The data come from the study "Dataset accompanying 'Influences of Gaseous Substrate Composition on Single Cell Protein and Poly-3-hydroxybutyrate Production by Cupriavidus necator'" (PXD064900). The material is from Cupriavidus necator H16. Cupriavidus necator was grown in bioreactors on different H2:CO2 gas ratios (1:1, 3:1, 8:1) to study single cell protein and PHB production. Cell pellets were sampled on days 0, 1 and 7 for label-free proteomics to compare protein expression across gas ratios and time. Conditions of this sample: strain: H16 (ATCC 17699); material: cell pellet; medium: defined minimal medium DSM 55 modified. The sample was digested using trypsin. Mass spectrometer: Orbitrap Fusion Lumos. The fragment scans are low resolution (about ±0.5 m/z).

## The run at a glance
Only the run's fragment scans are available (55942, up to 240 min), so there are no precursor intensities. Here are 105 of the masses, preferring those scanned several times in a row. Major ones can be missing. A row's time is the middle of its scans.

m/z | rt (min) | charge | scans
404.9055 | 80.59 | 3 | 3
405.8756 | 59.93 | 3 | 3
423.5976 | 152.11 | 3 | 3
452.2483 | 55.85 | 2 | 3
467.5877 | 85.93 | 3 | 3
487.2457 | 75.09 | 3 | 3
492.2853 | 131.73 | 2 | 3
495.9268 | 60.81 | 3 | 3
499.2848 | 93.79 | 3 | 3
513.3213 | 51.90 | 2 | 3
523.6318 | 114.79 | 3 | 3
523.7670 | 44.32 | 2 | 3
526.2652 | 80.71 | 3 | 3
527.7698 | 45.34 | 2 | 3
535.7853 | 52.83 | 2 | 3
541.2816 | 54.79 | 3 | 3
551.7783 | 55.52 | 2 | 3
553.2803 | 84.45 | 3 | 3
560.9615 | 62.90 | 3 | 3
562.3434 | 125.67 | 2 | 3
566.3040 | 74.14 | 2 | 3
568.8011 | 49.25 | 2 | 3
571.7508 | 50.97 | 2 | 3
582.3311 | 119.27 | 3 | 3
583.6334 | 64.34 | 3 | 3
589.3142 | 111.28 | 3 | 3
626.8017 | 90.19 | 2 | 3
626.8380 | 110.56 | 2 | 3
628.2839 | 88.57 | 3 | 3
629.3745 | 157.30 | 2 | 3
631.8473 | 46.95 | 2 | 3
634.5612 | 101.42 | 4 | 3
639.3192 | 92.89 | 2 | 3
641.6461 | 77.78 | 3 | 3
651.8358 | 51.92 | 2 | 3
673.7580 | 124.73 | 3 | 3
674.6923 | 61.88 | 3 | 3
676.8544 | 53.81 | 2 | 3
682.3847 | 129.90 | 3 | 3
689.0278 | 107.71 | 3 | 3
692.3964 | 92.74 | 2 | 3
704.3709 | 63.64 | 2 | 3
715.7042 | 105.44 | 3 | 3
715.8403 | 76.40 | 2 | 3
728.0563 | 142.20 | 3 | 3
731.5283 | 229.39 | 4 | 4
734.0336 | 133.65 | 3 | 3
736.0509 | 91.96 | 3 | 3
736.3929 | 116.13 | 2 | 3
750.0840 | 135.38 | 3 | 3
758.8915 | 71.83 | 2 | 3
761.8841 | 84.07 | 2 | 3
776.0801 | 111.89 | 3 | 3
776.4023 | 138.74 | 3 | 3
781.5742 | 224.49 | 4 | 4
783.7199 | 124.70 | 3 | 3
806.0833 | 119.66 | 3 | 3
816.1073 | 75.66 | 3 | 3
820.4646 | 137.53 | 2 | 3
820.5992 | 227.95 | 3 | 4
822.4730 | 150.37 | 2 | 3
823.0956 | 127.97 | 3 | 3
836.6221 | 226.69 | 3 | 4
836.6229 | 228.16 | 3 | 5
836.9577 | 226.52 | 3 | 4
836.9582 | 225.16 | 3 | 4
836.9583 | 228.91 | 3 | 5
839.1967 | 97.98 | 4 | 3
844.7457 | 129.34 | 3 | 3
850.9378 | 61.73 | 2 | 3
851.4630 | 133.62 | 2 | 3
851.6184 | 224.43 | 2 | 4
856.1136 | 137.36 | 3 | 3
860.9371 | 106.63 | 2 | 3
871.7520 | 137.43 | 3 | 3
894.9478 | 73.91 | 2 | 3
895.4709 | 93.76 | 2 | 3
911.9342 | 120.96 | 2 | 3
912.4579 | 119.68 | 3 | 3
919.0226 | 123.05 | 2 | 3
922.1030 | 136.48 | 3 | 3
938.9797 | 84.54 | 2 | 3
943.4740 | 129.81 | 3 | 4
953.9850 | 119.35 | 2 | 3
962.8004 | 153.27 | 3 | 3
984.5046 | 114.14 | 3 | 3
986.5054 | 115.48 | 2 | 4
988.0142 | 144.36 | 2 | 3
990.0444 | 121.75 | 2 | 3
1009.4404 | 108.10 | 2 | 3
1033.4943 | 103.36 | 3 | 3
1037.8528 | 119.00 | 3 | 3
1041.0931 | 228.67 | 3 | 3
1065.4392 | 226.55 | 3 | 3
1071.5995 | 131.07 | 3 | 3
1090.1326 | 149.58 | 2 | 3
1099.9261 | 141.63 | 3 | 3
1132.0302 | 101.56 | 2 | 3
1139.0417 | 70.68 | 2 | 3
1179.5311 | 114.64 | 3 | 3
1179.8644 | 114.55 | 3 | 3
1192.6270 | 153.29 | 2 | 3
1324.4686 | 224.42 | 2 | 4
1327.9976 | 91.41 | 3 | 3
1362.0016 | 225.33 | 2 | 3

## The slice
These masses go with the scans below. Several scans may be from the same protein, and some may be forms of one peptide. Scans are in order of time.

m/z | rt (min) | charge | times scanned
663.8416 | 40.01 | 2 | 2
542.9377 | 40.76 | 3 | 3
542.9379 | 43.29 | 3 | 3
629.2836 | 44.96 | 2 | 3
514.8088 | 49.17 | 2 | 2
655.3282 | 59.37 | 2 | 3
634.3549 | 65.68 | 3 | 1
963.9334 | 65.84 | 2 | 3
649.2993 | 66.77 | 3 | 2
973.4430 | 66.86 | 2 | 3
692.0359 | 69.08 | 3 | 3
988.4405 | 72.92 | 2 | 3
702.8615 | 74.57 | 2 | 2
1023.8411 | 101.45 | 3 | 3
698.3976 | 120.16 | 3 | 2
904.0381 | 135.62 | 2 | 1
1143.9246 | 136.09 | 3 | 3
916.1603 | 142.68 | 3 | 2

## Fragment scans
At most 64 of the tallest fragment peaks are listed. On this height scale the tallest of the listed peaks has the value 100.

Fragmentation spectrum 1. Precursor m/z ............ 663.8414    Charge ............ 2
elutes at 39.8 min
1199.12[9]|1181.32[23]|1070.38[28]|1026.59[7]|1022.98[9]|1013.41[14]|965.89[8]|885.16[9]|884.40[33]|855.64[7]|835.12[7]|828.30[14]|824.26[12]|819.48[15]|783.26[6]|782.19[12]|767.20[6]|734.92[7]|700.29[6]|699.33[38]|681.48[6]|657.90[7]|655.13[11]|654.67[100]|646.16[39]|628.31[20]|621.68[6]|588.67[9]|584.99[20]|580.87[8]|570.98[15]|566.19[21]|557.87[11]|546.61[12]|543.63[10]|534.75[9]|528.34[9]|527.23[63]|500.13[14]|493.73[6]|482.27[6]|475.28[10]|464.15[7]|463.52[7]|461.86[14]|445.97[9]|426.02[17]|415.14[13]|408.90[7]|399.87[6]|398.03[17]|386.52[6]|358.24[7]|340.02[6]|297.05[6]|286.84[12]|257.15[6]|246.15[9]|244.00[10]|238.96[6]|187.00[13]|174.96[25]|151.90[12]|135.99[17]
Suggested sequence: QQGEGQATPALAR (0.99)
Protein: Ribonuclease E (cafA2, Q0K8K8)
Interpreted peaks: y1+ at 174.96 | y2+ at 246.15 | y5+ at 527.23 | y6+ at 628.31 | y7+ at 699.33 | y9+ at 884.40 | y10+ at 1013.41 | y11+ at 1070.38 | b2+ at 257.15 | b5+ at 500.13 | b2-H2O+ at 238.96 | b3-NH3+ at 297.05 | b4-NH3+ at 426.02 | b8-H2O+ at 782.19 | a4+ at 415.14 | parent-H2O++ at 654.67 | y5+ M+1 at 528.34 | y7+ M+1 at 700.29

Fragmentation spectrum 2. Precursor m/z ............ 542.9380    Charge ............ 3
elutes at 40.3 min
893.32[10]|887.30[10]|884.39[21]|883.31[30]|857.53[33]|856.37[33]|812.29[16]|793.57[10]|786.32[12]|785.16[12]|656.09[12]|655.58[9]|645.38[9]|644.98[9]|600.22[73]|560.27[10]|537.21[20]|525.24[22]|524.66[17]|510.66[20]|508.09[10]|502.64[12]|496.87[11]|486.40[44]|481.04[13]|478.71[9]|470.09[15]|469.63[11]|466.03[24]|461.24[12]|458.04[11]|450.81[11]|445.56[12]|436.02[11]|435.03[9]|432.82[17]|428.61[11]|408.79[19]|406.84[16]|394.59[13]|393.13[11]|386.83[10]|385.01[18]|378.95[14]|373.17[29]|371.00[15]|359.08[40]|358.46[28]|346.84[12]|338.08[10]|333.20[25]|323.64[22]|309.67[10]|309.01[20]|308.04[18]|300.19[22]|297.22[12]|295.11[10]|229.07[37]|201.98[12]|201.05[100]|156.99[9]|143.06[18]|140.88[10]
Suggested sequence: AVHEAHVAAEAAHGEK (0.99)
Protein: Dihydrolipoyl dehydrogenase (pdhL, Q0KBV8)
Interpreted peaks: y3+ at 333.20 | y4+ at 470.09 | y8+ at 812.29 | y8++ at 406.84 | y9+ at 883.31 | y11++ at 560.27 | y14+++ at 486.40 | b3+ at 308.04 | a2+ at 143.06 | b5+ or b10++ at 508.09 | y9+ M+1 at 884.39

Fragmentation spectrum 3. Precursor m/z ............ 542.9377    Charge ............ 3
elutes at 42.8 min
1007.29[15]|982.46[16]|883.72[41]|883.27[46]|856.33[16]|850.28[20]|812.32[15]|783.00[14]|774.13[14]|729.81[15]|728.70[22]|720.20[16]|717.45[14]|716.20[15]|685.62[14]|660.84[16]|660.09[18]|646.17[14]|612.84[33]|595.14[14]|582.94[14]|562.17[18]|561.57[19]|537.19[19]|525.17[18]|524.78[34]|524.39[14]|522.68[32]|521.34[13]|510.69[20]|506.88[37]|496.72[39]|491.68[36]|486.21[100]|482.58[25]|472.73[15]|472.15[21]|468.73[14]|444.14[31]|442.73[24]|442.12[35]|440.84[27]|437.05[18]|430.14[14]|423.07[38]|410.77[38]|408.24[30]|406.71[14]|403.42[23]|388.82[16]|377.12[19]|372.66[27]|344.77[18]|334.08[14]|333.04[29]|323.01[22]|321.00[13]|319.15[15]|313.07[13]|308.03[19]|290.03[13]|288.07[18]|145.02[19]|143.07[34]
The same precursor as scan 2, but 3 min later. The peaks in common include that scan's b3+, y3+, y8+, y8++, y9+ and y14+++.
Suggested sequence: AVHEAHVAAEAAHGEK (0.99)
Protein: Dihydrolipoyl dehydrogenase (pdhL, Q0KBV8)
Interpreted peaks: y3+ at 333.04 | y8+ at 812.32 | y8++ at 406.71 | y9+ at 883.27 | y9++ at 442.12 | y10+ at 982.46 | y10++ at 491.68 | y13++ at 660.09 | y14++ at 728.70 | y14+++ at 486.21 | b3+ at 308.03 | b4+ at 437.05 | b6++ at 323.01 | b7++ at 372.66 | b8++ at 408.24 | b9++ at 444.14 | b3-H2O+ at 290.03 | a2+ at 143.07 | parent-H2O+++ at 537.19

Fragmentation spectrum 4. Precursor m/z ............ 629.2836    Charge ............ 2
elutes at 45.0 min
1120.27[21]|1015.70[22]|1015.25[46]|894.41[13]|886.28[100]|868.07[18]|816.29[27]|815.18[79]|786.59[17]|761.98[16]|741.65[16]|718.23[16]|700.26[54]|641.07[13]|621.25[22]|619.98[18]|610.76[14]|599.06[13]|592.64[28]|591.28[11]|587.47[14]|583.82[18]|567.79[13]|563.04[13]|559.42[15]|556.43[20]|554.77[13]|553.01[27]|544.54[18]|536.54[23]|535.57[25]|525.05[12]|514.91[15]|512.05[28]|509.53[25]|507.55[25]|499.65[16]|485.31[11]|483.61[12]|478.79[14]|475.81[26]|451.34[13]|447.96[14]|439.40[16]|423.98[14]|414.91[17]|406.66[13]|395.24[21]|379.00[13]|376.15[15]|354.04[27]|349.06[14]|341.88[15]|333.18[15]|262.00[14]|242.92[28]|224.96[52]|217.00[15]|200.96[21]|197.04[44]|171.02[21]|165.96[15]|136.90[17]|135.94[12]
Suggested sequence: ELEADTSYSSR (0.99)
Protein: Ribonuclease E (cafA2, Q0K8K8)
Interpreted peaks: y2+ at 262.00 | y3+ at 349.06 | y4+ at 512.05 | y5+ at 599.06 | y6+ at 700.26 | y7+ at 815.18 | y8+ at 886.28 | y9+ at 1015.25 | b2+ at 242.92 | b2-H2O+ at 224.96 | b3-H2O+ at 354.04 | b6-H2O+ at 641.07 | parent-H2O++ at 619.98 | imm Y at 135.94 | y7+ M+1 at 816.29

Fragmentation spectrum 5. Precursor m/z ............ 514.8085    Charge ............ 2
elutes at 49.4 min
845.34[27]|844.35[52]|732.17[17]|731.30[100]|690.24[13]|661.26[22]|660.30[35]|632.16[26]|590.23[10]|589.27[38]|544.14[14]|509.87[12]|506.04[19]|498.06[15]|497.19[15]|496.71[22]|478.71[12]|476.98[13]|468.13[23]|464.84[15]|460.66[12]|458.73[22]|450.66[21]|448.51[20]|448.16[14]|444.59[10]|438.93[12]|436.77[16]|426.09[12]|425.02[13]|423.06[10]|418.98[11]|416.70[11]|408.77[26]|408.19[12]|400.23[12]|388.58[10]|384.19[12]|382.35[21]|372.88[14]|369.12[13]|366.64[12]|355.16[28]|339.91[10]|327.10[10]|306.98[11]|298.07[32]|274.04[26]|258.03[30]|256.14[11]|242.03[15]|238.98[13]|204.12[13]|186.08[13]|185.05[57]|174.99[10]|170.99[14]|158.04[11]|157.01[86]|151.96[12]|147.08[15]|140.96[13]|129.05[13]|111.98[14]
Suggested sequence: AIIAAGSQAVK (0.99)
Protein: Dihydrolipoyl dehydrogenase (pdhL, Q0KBV8)
Interpreted peaks: y1+ at 147.08 | y6+ at 589.27 | y7+ at 660.30 | y8+ at 731.30 | y9+ at 844.35 | b2+ at 185.05 | b3+ at 298.07 | b4+ at 369.12 | b6+ at 497.19 | y1-H2O+ at 129.05 | a2+ at 157.01 | y6+ M+1 at 590.23 | y8+ M+1 at 732.17 | y9+ M+1 at 845.34

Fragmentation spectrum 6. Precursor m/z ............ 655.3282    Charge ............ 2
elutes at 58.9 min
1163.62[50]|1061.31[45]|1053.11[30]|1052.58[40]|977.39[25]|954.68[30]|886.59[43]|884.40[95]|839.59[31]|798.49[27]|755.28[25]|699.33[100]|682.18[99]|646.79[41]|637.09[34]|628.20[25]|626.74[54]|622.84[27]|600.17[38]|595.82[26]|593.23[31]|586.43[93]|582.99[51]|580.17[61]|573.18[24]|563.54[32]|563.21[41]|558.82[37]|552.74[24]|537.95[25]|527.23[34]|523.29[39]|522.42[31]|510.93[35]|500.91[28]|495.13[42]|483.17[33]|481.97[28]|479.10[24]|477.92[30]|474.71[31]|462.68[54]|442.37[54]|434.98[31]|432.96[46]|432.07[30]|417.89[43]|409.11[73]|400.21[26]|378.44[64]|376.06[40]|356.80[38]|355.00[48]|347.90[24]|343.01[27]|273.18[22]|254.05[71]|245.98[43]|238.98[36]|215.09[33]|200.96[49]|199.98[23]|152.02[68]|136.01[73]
Against scan 1, the neutral mass is about 17.03 Da lighter. Recurring here: that scan's y2+, y5+, y6+, y7+ and y9+. Moved by the same mass: that scan's b5+ to 483.17.
Suggested sequence: (-17.03)-QQGEGQATPALAR (0.99)
Protein: Ribonuclease E (cafA2, Q0K8K8)
Interpreted peaks: y2+ at 245.98 | y5+ at 527.23 | y6+ at 628.20 | y7+ at 699.33 | y9+ at 884.40 | b5+ at 483.17 | b7+ at 682.18 | a8+ at 755.28

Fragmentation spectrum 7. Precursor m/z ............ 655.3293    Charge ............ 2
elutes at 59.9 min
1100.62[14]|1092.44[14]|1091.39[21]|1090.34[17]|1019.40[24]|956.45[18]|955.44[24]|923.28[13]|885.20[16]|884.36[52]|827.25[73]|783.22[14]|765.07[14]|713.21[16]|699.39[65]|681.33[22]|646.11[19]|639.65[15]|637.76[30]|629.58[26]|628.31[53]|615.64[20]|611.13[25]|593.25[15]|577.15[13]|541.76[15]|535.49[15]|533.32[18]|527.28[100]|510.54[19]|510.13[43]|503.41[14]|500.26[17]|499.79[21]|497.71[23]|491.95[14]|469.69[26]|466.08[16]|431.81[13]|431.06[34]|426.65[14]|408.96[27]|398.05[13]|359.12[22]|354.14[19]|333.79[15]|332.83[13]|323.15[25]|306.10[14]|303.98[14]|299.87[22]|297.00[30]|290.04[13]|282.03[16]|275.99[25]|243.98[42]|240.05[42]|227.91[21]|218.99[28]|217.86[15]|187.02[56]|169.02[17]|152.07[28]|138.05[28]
The same precursor as scan 6. The peaks in common include scan 6's y5+, y6+, y7+ and y9+.
Suggested sequence: (-17.03)-QQGEGQATPALAR (0.99)
Protein: Ribonuclease E (cafA2, Q0K8K8)
Interpreted peaks: y3+ at 359.12 | y5+ at 527.28 | y6+ at 628.31 | y7+ at 699.39 | y8+ at 827.25 | y9+ at 884.36 | b2+ at 240.05 | b3+ at 297.00 | b6+ at 611.13 | b8+ at 783.22 | y7-H2O+ at 681.33 | b4-NH3+ at 408.96 | b5-NH3+ at 466.08 | b6-H2O+ at 593.25 | a4+ at 398.05 | parent-H2O++ at 646.11 | y9+ M+1 at 885.20

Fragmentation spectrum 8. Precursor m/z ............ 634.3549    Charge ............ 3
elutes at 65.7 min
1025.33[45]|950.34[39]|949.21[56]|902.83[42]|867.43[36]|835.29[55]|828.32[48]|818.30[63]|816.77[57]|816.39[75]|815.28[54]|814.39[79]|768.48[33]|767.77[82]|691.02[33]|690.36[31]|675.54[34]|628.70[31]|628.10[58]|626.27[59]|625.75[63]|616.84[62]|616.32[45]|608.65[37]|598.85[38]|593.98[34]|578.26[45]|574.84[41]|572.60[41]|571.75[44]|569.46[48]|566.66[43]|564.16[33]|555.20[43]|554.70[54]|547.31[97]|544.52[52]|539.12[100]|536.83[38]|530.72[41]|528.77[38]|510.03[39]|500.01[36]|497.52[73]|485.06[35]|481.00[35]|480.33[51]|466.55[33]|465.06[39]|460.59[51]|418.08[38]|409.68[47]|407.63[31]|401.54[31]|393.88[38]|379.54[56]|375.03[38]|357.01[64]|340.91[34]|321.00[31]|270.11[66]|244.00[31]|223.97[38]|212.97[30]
Suggested sequence: PATPPVVEPAKPAVATEAR (0.98)
Protein: Ribonuclease E (cafA2, Q0K8K8)
Interpreted peaks: y3+ at 375.03 | y5+ at 547.31 | y8+ at 814.39 | y15++ at 767.77 | y16++ at 816.39 | y18++ at 902.83 | b3+ at 270.11 | b11++ at 544.52 | y8+ M+1 at 815.28

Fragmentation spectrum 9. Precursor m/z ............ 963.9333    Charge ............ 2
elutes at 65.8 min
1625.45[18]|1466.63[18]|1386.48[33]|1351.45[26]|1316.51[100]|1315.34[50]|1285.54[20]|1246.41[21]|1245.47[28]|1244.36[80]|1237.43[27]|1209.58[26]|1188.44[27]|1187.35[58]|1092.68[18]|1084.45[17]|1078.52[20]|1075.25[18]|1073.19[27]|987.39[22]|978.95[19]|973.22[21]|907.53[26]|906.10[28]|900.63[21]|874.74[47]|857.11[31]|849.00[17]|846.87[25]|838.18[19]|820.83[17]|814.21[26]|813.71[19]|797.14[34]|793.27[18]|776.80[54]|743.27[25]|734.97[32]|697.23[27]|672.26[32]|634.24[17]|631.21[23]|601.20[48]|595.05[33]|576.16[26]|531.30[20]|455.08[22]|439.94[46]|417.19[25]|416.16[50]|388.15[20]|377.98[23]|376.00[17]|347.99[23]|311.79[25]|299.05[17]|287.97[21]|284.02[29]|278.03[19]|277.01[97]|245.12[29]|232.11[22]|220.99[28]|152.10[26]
Suggested sequence: EFYTAAGGGSGDAAAANPSGR (0.99)
Protein: Lipopolysaccharide export system protein LptA (lptA, Q0KEN2)
Interpreted peaks: y2+ at 232.11 | y4+ at 416.16 | y6+ at 601.20 | y7+ at 672.26 | y8+ at 743.27 | y9+ at 814.21 | y12+ at 1073.19 | y14+ at 1187.35 | y15+ at 1244.36 | y16+ at 1315.34 | y17+ at 1386.48 | b2+ at 277.01 | b3+ at 439.94 | b8+ at 797.14 | b14-H2O+ at 1237.43 | y14+ M+1 at 1188.44 | y15+ M+1 at 1245.47

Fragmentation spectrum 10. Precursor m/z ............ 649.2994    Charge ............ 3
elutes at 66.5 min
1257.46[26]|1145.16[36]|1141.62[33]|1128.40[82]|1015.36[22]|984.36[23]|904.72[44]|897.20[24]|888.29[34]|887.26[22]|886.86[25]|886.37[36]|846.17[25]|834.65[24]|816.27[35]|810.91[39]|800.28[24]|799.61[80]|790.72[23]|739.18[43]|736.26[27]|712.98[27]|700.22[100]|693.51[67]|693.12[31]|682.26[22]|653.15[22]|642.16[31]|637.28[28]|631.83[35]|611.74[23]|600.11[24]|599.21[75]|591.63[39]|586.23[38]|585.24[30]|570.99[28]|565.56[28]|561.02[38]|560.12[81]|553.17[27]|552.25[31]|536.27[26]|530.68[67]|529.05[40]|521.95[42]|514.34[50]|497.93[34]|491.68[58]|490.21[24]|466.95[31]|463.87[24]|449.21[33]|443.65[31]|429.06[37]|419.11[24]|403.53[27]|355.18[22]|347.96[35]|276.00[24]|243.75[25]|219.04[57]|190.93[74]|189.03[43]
Relative to scan 4, the neutral mass is about 688.32 Da heavier. The peaks in common include that scan's y5+, y6+ and y9+.
Suggested sequence: M(+15.99)AEAAAKELEADTSYSSR (0.99)
Protein: Ribonuclease E (cafA2, Q0K8K8)
Interpreted peaks: y5+ at 599.21 | y6+ at 700.22 | y8++ at 443.65 | y9+ at 1015.36 | y10+ at 1128.40 | y11+ at 1257.46 | y12++ at 693.51 | b2+ at 219.04 | b3+ at 347.96 | b4+ at 419.11 | b5+ at 490.21 | b10++ at 530.68 | b17++ at 886.86 | y6-H2O+ at 682.26 | a2+ at 190.93 | b15++ or y15++ at 799.61 | y5+ M+1 at 600.11

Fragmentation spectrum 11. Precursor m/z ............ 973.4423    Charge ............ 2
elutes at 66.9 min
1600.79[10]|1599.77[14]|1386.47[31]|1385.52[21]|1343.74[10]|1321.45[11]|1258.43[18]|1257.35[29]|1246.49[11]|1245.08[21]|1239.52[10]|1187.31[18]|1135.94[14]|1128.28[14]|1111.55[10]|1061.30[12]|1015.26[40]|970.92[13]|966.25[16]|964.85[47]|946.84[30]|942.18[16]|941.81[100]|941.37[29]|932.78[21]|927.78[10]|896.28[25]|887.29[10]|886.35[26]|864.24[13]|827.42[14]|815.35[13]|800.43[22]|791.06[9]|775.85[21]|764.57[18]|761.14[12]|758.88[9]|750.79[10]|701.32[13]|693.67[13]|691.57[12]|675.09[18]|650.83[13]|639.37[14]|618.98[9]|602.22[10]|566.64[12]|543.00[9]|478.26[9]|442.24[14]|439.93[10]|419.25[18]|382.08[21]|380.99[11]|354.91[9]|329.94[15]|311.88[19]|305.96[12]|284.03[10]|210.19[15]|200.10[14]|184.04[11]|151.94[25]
The same neutral mass as scan 10, in a different charge state and at about the same time. Shared peaks include scan 10's b4+, y9+, y10+ and y11+.
Suggested sequence: M(+15.99)AEAAAKELEADTSYSSR (0.99)
Protein: Ribonuclease E (cafA2, Q0K8K8)
Interpreted peaks: y7+ at 815.35 | y8+ at 886.35 | y9+ at 1015.26 | y10+ at 1128.28 | y11+ at 1257.35 | y12+ at 1385.52 | y14++ at 764.57 | y16++ at 864.24 | b4+ at 419.25 | b12+ at 1246.49 | y11-H2O+ at 1239.52 | b3-H2O+ at 329.94 | b6-H2O+ at 543.00 | y8+ M+1 at 887.29 | y11+ M+1 at 1258.43

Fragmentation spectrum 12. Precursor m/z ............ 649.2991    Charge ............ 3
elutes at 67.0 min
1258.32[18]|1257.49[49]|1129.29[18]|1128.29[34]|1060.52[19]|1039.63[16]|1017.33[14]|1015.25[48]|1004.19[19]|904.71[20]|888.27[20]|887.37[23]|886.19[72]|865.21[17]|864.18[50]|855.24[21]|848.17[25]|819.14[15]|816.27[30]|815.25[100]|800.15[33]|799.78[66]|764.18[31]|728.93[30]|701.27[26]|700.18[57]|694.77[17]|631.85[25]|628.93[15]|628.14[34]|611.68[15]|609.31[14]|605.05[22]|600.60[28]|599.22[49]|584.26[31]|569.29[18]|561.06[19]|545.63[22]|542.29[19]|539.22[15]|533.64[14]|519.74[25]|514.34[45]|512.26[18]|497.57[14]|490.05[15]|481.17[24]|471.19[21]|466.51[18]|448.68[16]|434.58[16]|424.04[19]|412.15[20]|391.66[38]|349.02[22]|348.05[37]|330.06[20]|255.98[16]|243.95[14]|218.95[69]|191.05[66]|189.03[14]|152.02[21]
The same precursor as scan 10. Recurring here: scan 10's b2+, b3+, b5+, y5+, y6+, y9+, y10+ and y11+.
Suggested sequence: M(+15.99)AEAAAKELEADTSYSSR (0.99)
Protein: Ribonuclease E (cafA2, Q0K8K8)
Interpreted peaks: y3+ at 349.02 | y4+ at 512.26 | y5+ at 599.22 | y6+ at 700.18 | y7+ at 815.25 | y9+ at 1015.25 | y10+ at 1128.29 | y11+ at 1257.49 | y13++ at 728.93 | y14++ at 764.18 | y15+++ at 533.64 | y16++ at 864.18 | b2+ at 218.95 | b3+ at 348.05 | b5+ at 490.05 | b6+ at 561.06 | b9++ at 466.51 | b10+ at 1060.52 | y2-H2O+ at 243.95 | y16-H2O++ at 855.24 | b3-H2O+ at 330.06 | a2+ at 191.05 | y15++ or b15++ at 799.78 | y8+ or b17++ at 886.19 | y6+ M+1 at 701.27 | y7+ M+1 at 816.27 | y10+ M+1 at 1129.29 | y11+ M+1 at 1258.32

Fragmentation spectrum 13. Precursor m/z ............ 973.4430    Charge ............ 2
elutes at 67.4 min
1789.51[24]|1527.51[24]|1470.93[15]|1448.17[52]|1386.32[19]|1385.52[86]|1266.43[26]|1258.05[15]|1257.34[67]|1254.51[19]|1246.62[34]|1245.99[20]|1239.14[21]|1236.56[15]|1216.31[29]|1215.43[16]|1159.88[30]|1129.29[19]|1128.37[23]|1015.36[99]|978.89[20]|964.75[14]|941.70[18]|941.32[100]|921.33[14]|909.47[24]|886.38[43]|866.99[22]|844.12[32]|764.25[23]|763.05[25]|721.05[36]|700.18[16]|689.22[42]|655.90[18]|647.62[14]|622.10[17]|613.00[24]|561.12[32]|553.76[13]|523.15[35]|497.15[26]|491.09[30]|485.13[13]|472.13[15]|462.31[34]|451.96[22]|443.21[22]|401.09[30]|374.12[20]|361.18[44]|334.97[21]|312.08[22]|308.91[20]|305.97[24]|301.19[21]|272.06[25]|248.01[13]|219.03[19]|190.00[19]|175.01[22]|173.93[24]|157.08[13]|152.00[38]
Same precursor as scan 11. The peaks in common include that scan's b12+, y8+, y9+, y10+, y11+ and y12+.
Suggested sequence: M(+15.99)AEAAAKELEADTSYSSR (0.99)
Protein: Ribonuclease E (cafA2, Q0K8K8)
Interpreted peaks: y1+ at 175.01 | y6+ at 700.18 | y8+ at 886.38 | y9+ at 1015.36 | y10+ at 1128.37 | y11+ at 1257.34 | y12+ at 1385.52 | y14+ at 1527.51 | b2+ at 219.03 | b6+ at 561.12 | b7+ at 689.22 | b12+ at 1246.62 | y1-H2O+ at 157.08 | b4-H2O+ at 401.09 | b5-H2O+ at 472.13 | y10+ M+1 at 1129.29

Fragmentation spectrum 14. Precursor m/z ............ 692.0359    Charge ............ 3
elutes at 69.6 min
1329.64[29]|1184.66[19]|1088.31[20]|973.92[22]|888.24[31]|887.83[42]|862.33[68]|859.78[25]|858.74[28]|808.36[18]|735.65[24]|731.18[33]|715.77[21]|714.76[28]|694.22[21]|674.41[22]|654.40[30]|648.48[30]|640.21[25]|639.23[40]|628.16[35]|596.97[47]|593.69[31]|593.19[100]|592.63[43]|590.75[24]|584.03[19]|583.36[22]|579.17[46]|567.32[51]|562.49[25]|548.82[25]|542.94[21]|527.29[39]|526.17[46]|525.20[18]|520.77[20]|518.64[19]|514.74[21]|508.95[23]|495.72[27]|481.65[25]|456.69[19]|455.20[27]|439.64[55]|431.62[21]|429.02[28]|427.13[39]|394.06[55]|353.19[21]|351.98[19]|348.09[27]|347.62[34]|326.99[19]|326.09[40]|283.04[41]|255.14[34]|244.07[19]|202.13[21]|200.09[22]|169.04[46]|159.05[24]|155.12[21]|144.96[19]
Suggested sequence: AGATGSGGSPLDLKPAPAPANKP (0.99)
Protein: Lipopolysaccharide export system protein LptA (lptA, Q0KEN2)
Interpreted peaks: y2+ at 244.07 | y5+ at 526.17 | y6+ at 596.97 | y7+ at 694.22 | y7++ at 347.62 | y9+ at 862.33 | y9++ at 431.62 | y10++ at 495.72 | y14++ at 714.76 | y16+++ at 525.20 | y19++ at 887.83 | y21++ at 973.92 | b3+ at 200.09 | b13++ at 542.94 | y6-H2O+ at 579.17 | b4-H2O+ at 283.04 | b6-H2O+ at 427.13 | b9-H2O+ at 628.16 | y4+ or b11++ at 429.02 | b20++ or y18++ at 858.74

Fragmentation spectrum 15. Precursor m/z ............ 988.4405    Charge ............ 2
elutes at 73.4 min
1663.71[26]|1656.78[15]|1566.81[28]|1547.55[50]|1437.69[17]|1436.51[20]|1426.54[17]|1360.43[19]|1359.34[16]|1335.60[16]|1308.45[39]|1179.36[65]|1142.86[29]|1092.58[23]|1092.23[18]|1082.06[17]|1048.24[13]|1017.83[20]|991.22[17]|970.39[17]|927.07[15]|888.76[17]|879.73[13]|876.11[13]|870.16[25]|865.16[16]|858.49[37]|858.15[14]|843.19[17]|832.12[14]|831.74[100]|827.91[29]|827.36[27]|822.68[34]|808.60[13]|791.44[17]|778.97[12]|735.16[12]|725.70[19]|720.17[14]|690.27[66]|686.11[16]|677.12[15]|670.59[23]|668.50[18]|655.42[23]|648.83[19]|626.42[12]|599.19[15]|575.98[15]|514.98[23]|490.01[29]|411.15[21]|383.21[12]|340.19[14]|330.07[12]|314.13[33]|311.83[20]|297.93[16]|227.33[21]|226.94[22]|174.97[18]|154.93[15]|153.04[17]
Suggested sequence: AELPEGAESTAETAEGEER (0.99)
Protein: Ribonuclease E (cafA2, Q0K8K8)
Interpreted peaks: y1+ at 174.97 | y4+ at 490.01 | y6+ at 690.27 | y9+ at 991.22 | y11+ at 1179.36 | y12+ at 1308.45 | y14+ at 1436.51 | y16++ at 831.74 | b3+ at 314.13 | b4+ at 411.15 | y15-H2O+ at 1547.55 | y16-H2O++ at 822.68 | a4+ at 383.21 | y14+ M+1 at 1437.69

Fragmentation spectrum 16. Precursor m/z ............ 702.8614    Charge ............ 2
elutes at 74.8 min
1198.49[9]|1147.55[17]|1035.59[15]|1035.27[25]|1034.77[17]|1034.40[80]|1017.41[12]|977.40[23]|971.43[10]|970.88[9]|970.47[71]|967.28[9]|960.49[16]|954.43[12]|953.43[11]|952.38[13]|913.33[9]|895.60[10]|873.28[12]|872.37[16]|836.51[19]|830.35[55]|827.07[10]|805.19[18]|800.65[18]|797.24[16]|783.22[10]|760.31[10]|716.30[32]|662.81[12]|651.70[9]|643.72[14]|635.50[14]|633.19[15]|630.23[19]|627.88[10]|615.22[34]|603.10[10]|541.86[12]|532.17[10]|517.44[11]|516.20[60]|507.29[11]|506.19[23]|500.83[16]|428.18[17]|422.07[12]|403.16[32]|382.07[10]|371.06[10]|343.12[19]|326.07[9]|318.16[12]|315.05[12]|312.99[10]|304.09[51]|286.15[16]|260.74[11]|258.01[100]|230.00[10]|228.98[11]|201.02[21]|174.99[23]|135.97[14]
Suggested sequence: AADLGM(+15.99)NTVLVER (0.99)
Protein: Dihydrolipoyl dehydrogenase (pdhL, Q0KBV8)
Interpreted peaks: y1+ at 174.99 | y2+ at 304.09 | y3+ at 403.16 | y4+ at 516.20 | y5+ at 615.22 | y6+ at 716.30 | y7+ at 830.35 | y8+ at 977.40 | y9+ at 1034.40 | y10+ at 1147.55 | b3+ at 258.01 | b4+ at 371.06 | b5+ at 428.18 | y9-NH3+ at 1017.41 | b9-NH3+ at 872.37 | a4+ at 343.12

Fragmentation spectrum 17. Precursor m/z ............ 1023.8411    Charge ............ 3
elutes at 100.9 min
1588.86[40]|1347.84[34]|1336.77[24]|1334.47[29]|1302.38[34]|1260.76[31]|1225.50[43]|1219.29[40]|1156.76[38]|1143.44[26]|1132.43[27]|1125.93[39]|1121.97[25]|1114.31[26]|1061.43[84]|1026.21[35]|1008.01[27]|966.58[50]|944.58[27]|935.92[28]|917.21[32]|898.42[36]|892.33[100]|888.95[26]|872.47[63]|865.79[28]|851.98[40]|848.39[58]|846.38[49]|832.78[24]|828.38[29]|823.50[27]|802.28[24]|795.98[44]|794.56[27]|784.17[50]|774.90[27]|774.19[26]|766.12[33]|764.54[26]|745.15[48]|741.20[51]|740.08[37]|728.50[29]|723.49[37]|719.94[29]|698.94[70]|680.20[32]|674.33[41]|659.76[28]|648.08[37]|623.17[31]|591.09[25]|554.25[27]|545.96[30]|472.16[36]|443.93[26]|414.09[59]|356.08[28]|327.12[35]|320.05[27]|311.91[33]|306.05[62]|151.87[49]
Suggested sequence: ADVGASVTTPSPAAAAQGGLNTAGSAATGAAGAAEK (0.90)
Protein: Late embryogenesis abundant protein (H16_A0152, Q0KFB7)
Interpreted peaks: y8+ at 674.33 | y10+ at 846.38 | y11+ at 917.21 | y13+ at 1061.43 | y14+ at 1132.43 | y20++ at 851.98 | b5+ at 414.09 | b9+ at 802.28 | b14+ at 1225.50 | y10-H2O+ at 828.38

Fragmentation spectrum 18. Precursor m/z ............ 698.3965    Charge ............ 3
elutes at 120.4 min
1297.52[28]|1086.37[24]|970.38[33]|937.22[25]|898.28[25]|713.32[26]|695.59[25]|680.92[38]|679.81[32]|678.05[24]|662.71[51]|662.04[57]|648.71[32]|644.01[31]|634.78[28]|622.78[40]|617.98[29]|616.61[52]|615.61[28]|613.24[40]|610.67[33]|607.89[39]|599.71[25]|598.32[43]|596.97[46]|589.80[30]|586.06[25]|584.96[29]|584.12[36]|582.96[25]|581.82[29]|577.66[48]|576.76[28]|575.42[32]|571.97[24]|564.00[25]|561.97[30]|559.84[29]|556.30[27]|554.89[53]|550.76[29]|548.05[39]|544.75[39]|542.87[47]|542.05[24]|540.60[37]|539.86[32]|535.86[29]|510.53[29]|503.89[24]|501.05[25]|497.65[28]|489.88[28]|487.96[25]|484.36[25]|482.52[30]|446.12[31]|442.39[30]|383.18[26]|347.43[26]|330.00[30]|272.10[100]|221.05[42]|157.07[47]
Suggested sequence: AIIAAGSQAVKLPFIPEDPR (0.90)
Protein: Dihydrolipoyl dehydrogenase (pdhL, Q0KBV8)
Interpreted peaks: y2+ at 272.10 | y5+ at 613.24 | y8+ at 970.38 | y13+++ at 503.89 | y17++ at 898.28 | b7+ at 584.12 | b13++ at 610.67 | a7+ at 556.30 | a2+ or y1-H2O+ at 157.07

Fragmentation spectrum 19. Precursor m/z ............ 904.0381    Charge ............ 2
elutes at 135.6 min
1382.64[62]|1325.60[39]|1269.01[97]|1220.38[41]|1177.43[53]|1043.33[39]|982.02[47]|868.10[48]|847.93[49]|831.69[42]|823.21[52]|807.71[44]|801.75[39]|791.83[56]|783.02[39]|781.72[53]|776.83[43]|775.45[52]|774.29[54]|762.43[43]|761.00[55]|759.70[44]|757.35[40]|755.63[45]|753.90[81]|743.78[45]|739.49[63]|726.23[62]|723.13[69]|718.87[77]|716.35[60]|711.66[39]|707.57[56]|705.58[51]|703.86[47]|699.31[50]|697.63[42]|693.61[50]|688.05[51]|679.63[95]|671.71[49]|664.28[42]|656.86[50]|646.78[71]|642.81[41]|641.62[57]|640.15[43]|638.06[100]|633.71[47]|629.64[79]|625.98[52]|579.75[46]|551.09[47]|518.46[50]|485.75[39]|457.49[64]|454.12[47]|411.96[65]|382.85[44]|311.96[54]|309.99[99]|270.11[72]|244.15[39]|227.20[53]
Suggested sequence: ILVVGGSLGAAALNEVVPK (0.50)
Protein: UDP-N-acetylglucosamine--N-acetylmuramyl-(pentapeptide) pyrophosphoryl-undecaprenol N-acetylglucosamine transferase (murG, Q0K6M4), if the peptide is right
Interpreted peaks: y2+ at 244.15 | y14+ at 1325.60 | y15+ at 1382.64 | b2+ at 227.20 | b8+ at 739.49

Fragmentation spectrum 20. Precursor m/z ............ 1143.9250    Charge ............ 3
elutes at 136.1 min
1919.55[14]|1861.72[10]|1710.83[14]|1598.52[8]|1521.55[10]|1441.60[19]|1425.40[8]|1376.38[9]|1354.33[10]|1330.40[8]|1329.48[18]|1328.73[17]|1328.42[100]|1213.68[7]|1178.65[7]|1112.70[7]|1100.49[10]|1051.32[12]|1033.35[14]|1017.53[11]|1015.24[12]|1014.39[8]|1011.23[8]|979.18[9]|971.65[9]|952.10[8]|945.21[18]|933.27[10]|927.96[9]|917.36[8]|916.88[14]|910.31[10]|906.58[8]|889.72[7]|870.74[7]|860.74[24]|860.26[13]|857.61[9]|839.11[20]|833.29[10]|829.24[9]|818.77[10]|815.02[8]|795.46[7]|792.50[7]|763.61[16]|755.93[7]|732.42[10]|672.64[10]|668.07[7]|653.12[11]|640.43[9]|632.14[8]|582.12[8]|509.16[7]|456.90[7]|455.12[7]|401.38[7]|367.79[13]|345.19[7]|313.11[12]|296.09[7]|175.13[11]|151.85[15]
Suggested sequence: EAEAGEAPRPEAVAAAQALGVLPQAVTEETQAVR (0.90)
Protein: Ribonuclease E (cafA2, Q0K8K8)
Interpreted peaks: y1+ at 175.13 | y3+ at 345.19 | y8+ at 933.27 | y12+ at 1328.42 | y13+ at 1441.60 | y16+ at 1710.83 | b18++ at 860.74 | b19++ at 916.88 | b20++ at 945.21 | b22++ at 1051.32 | b23++ at 1100.49 | y4-H2O+ at 455.12 | y9-H2O+ at 1014.39 | y11-H2O+ at 1213.68 | y20-H2O++ at 1017.53

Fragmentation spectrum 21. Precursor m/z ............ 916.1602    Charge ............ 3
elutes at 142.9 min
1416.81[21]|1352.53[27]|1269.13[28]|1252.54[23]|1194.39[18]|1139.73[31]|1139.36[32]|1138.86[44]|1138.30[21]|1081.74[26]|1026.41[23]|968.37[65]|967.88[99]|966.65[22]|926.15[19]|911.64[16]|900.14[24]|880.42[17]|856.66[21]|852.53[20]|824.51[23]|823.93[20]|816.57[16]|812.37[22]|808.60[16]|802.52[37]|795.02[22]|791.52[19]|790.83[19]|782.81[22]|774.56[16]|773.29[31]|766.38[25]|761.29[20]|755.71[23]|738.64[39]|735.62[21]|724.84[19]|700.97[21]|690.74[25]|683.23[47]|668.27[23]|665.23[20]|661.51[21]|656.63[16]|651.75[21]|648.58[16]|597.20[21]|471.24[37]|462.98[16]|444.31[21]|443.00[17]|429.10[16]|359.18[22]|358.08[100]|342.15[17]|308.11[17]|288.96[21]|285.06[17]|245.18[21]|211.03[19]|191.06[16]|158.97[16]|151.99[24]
Suggested sequence: LPFIPEDPRIVDSTGALELPEVPNK (0.90)
Protein: Dihydrolipoyl dehydrogenase (pdhL, Q0KBV8)
Interpreted peaks: y6+ at 683.23 | y6++ at 342.15 | y14++ at 735.62 | y18++ at 967.88 | y21++ at 1138.86 | y23++ at 1269.13 | b2+ at 211.03 | b4+ at 471.24 | b7+ at 812.37 | b14++ at 790.83 | b17++ at 911.64 | y6-H2O+ at 665.23 | y3+ or b3+ at 358.08

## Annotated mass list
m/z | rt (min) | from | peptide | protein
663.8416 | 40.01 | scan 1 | QQGEGQATPALAR | cafA2
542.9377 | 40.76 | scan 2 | AVHEAHVAAEAAHGEK | pdhL
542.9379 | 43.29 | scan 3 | AVHEAHVAAEAAHGEK | pdhL
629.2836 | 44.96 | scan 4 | ELEADTSYSSR | cafA2
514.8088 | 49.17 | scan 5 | AIIAAGSQAVK | pdhL
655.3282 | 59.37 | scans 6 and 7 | (-17.03)-QQGEGQATPALAR | cafA2
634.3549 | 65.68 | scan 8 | PATPPVVEPAKPAVATEAR | cafA2
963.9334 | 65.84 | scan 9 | EFYTAAGGGSGDAAAANPSGR | lptA
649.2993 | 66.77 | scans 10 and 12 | M(+15.99)AEAAAKELEADTSYSSR | cafA2
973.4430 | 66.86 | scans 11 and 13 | M(+15.99)AEAAAKELEADTSYSSR | cafA2
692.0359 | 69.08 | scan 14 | AGATGSGGSPLDLKPAPAPANKP | lptA
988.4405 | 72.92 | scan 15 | AELPEGAESTAETAEGEER | cafA2
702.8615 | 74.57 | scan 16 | AADLGM(+15.99)NTVLVER | pdhL
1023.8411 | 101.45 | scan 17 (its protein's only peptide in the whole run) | ADVGASVTTPSPAAAAQGGLNTAGSAATGAAGAAEK | Late embryogenesis abundant protein (Q0KFB7) (rests on one peptide)
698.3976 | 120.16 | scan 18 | AIIAAGSQAVKLPFIPEDPR | pdhL
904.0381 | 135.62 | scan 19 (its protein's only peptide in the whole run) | ILVVGGSLGAAALNEVVPK (only a guess) | murG, if the peptide is right (rests on one peptide)
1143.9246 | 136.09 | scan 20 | EAEAGEAPRPEAVAAAQALGVLPQAVTEETQAVR | cafA2
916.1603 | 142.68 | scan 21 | LPFIPEDPRIVDSTGALELPEVPNK | pdhL

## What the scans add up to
- Scans 1, 4, 6, 7, 8, 10, 11, 12, 13, 15 and 20: 6 peptides of Ribonuclease E (cafA2, Q0K8K8). These scans cover residues 502-519, 585-603, 679-691 and 736-788 of its 1024 residues.
- Scans 2, 3, 5, 16, 18 and 21: 5 peptides of Dihydrolipoyl dehydrogenase (pdhL, Q0KBV8). These scans cover residues 139-151, 263-298 and 446-461 of its 594 residues.
- Scans 9 and 14: 2 peptides of Lipopolysaccharide export system protein LptA (lptA, Q0KEN2). These scans cover residues 161-181 and 194-216 of its 216 residues.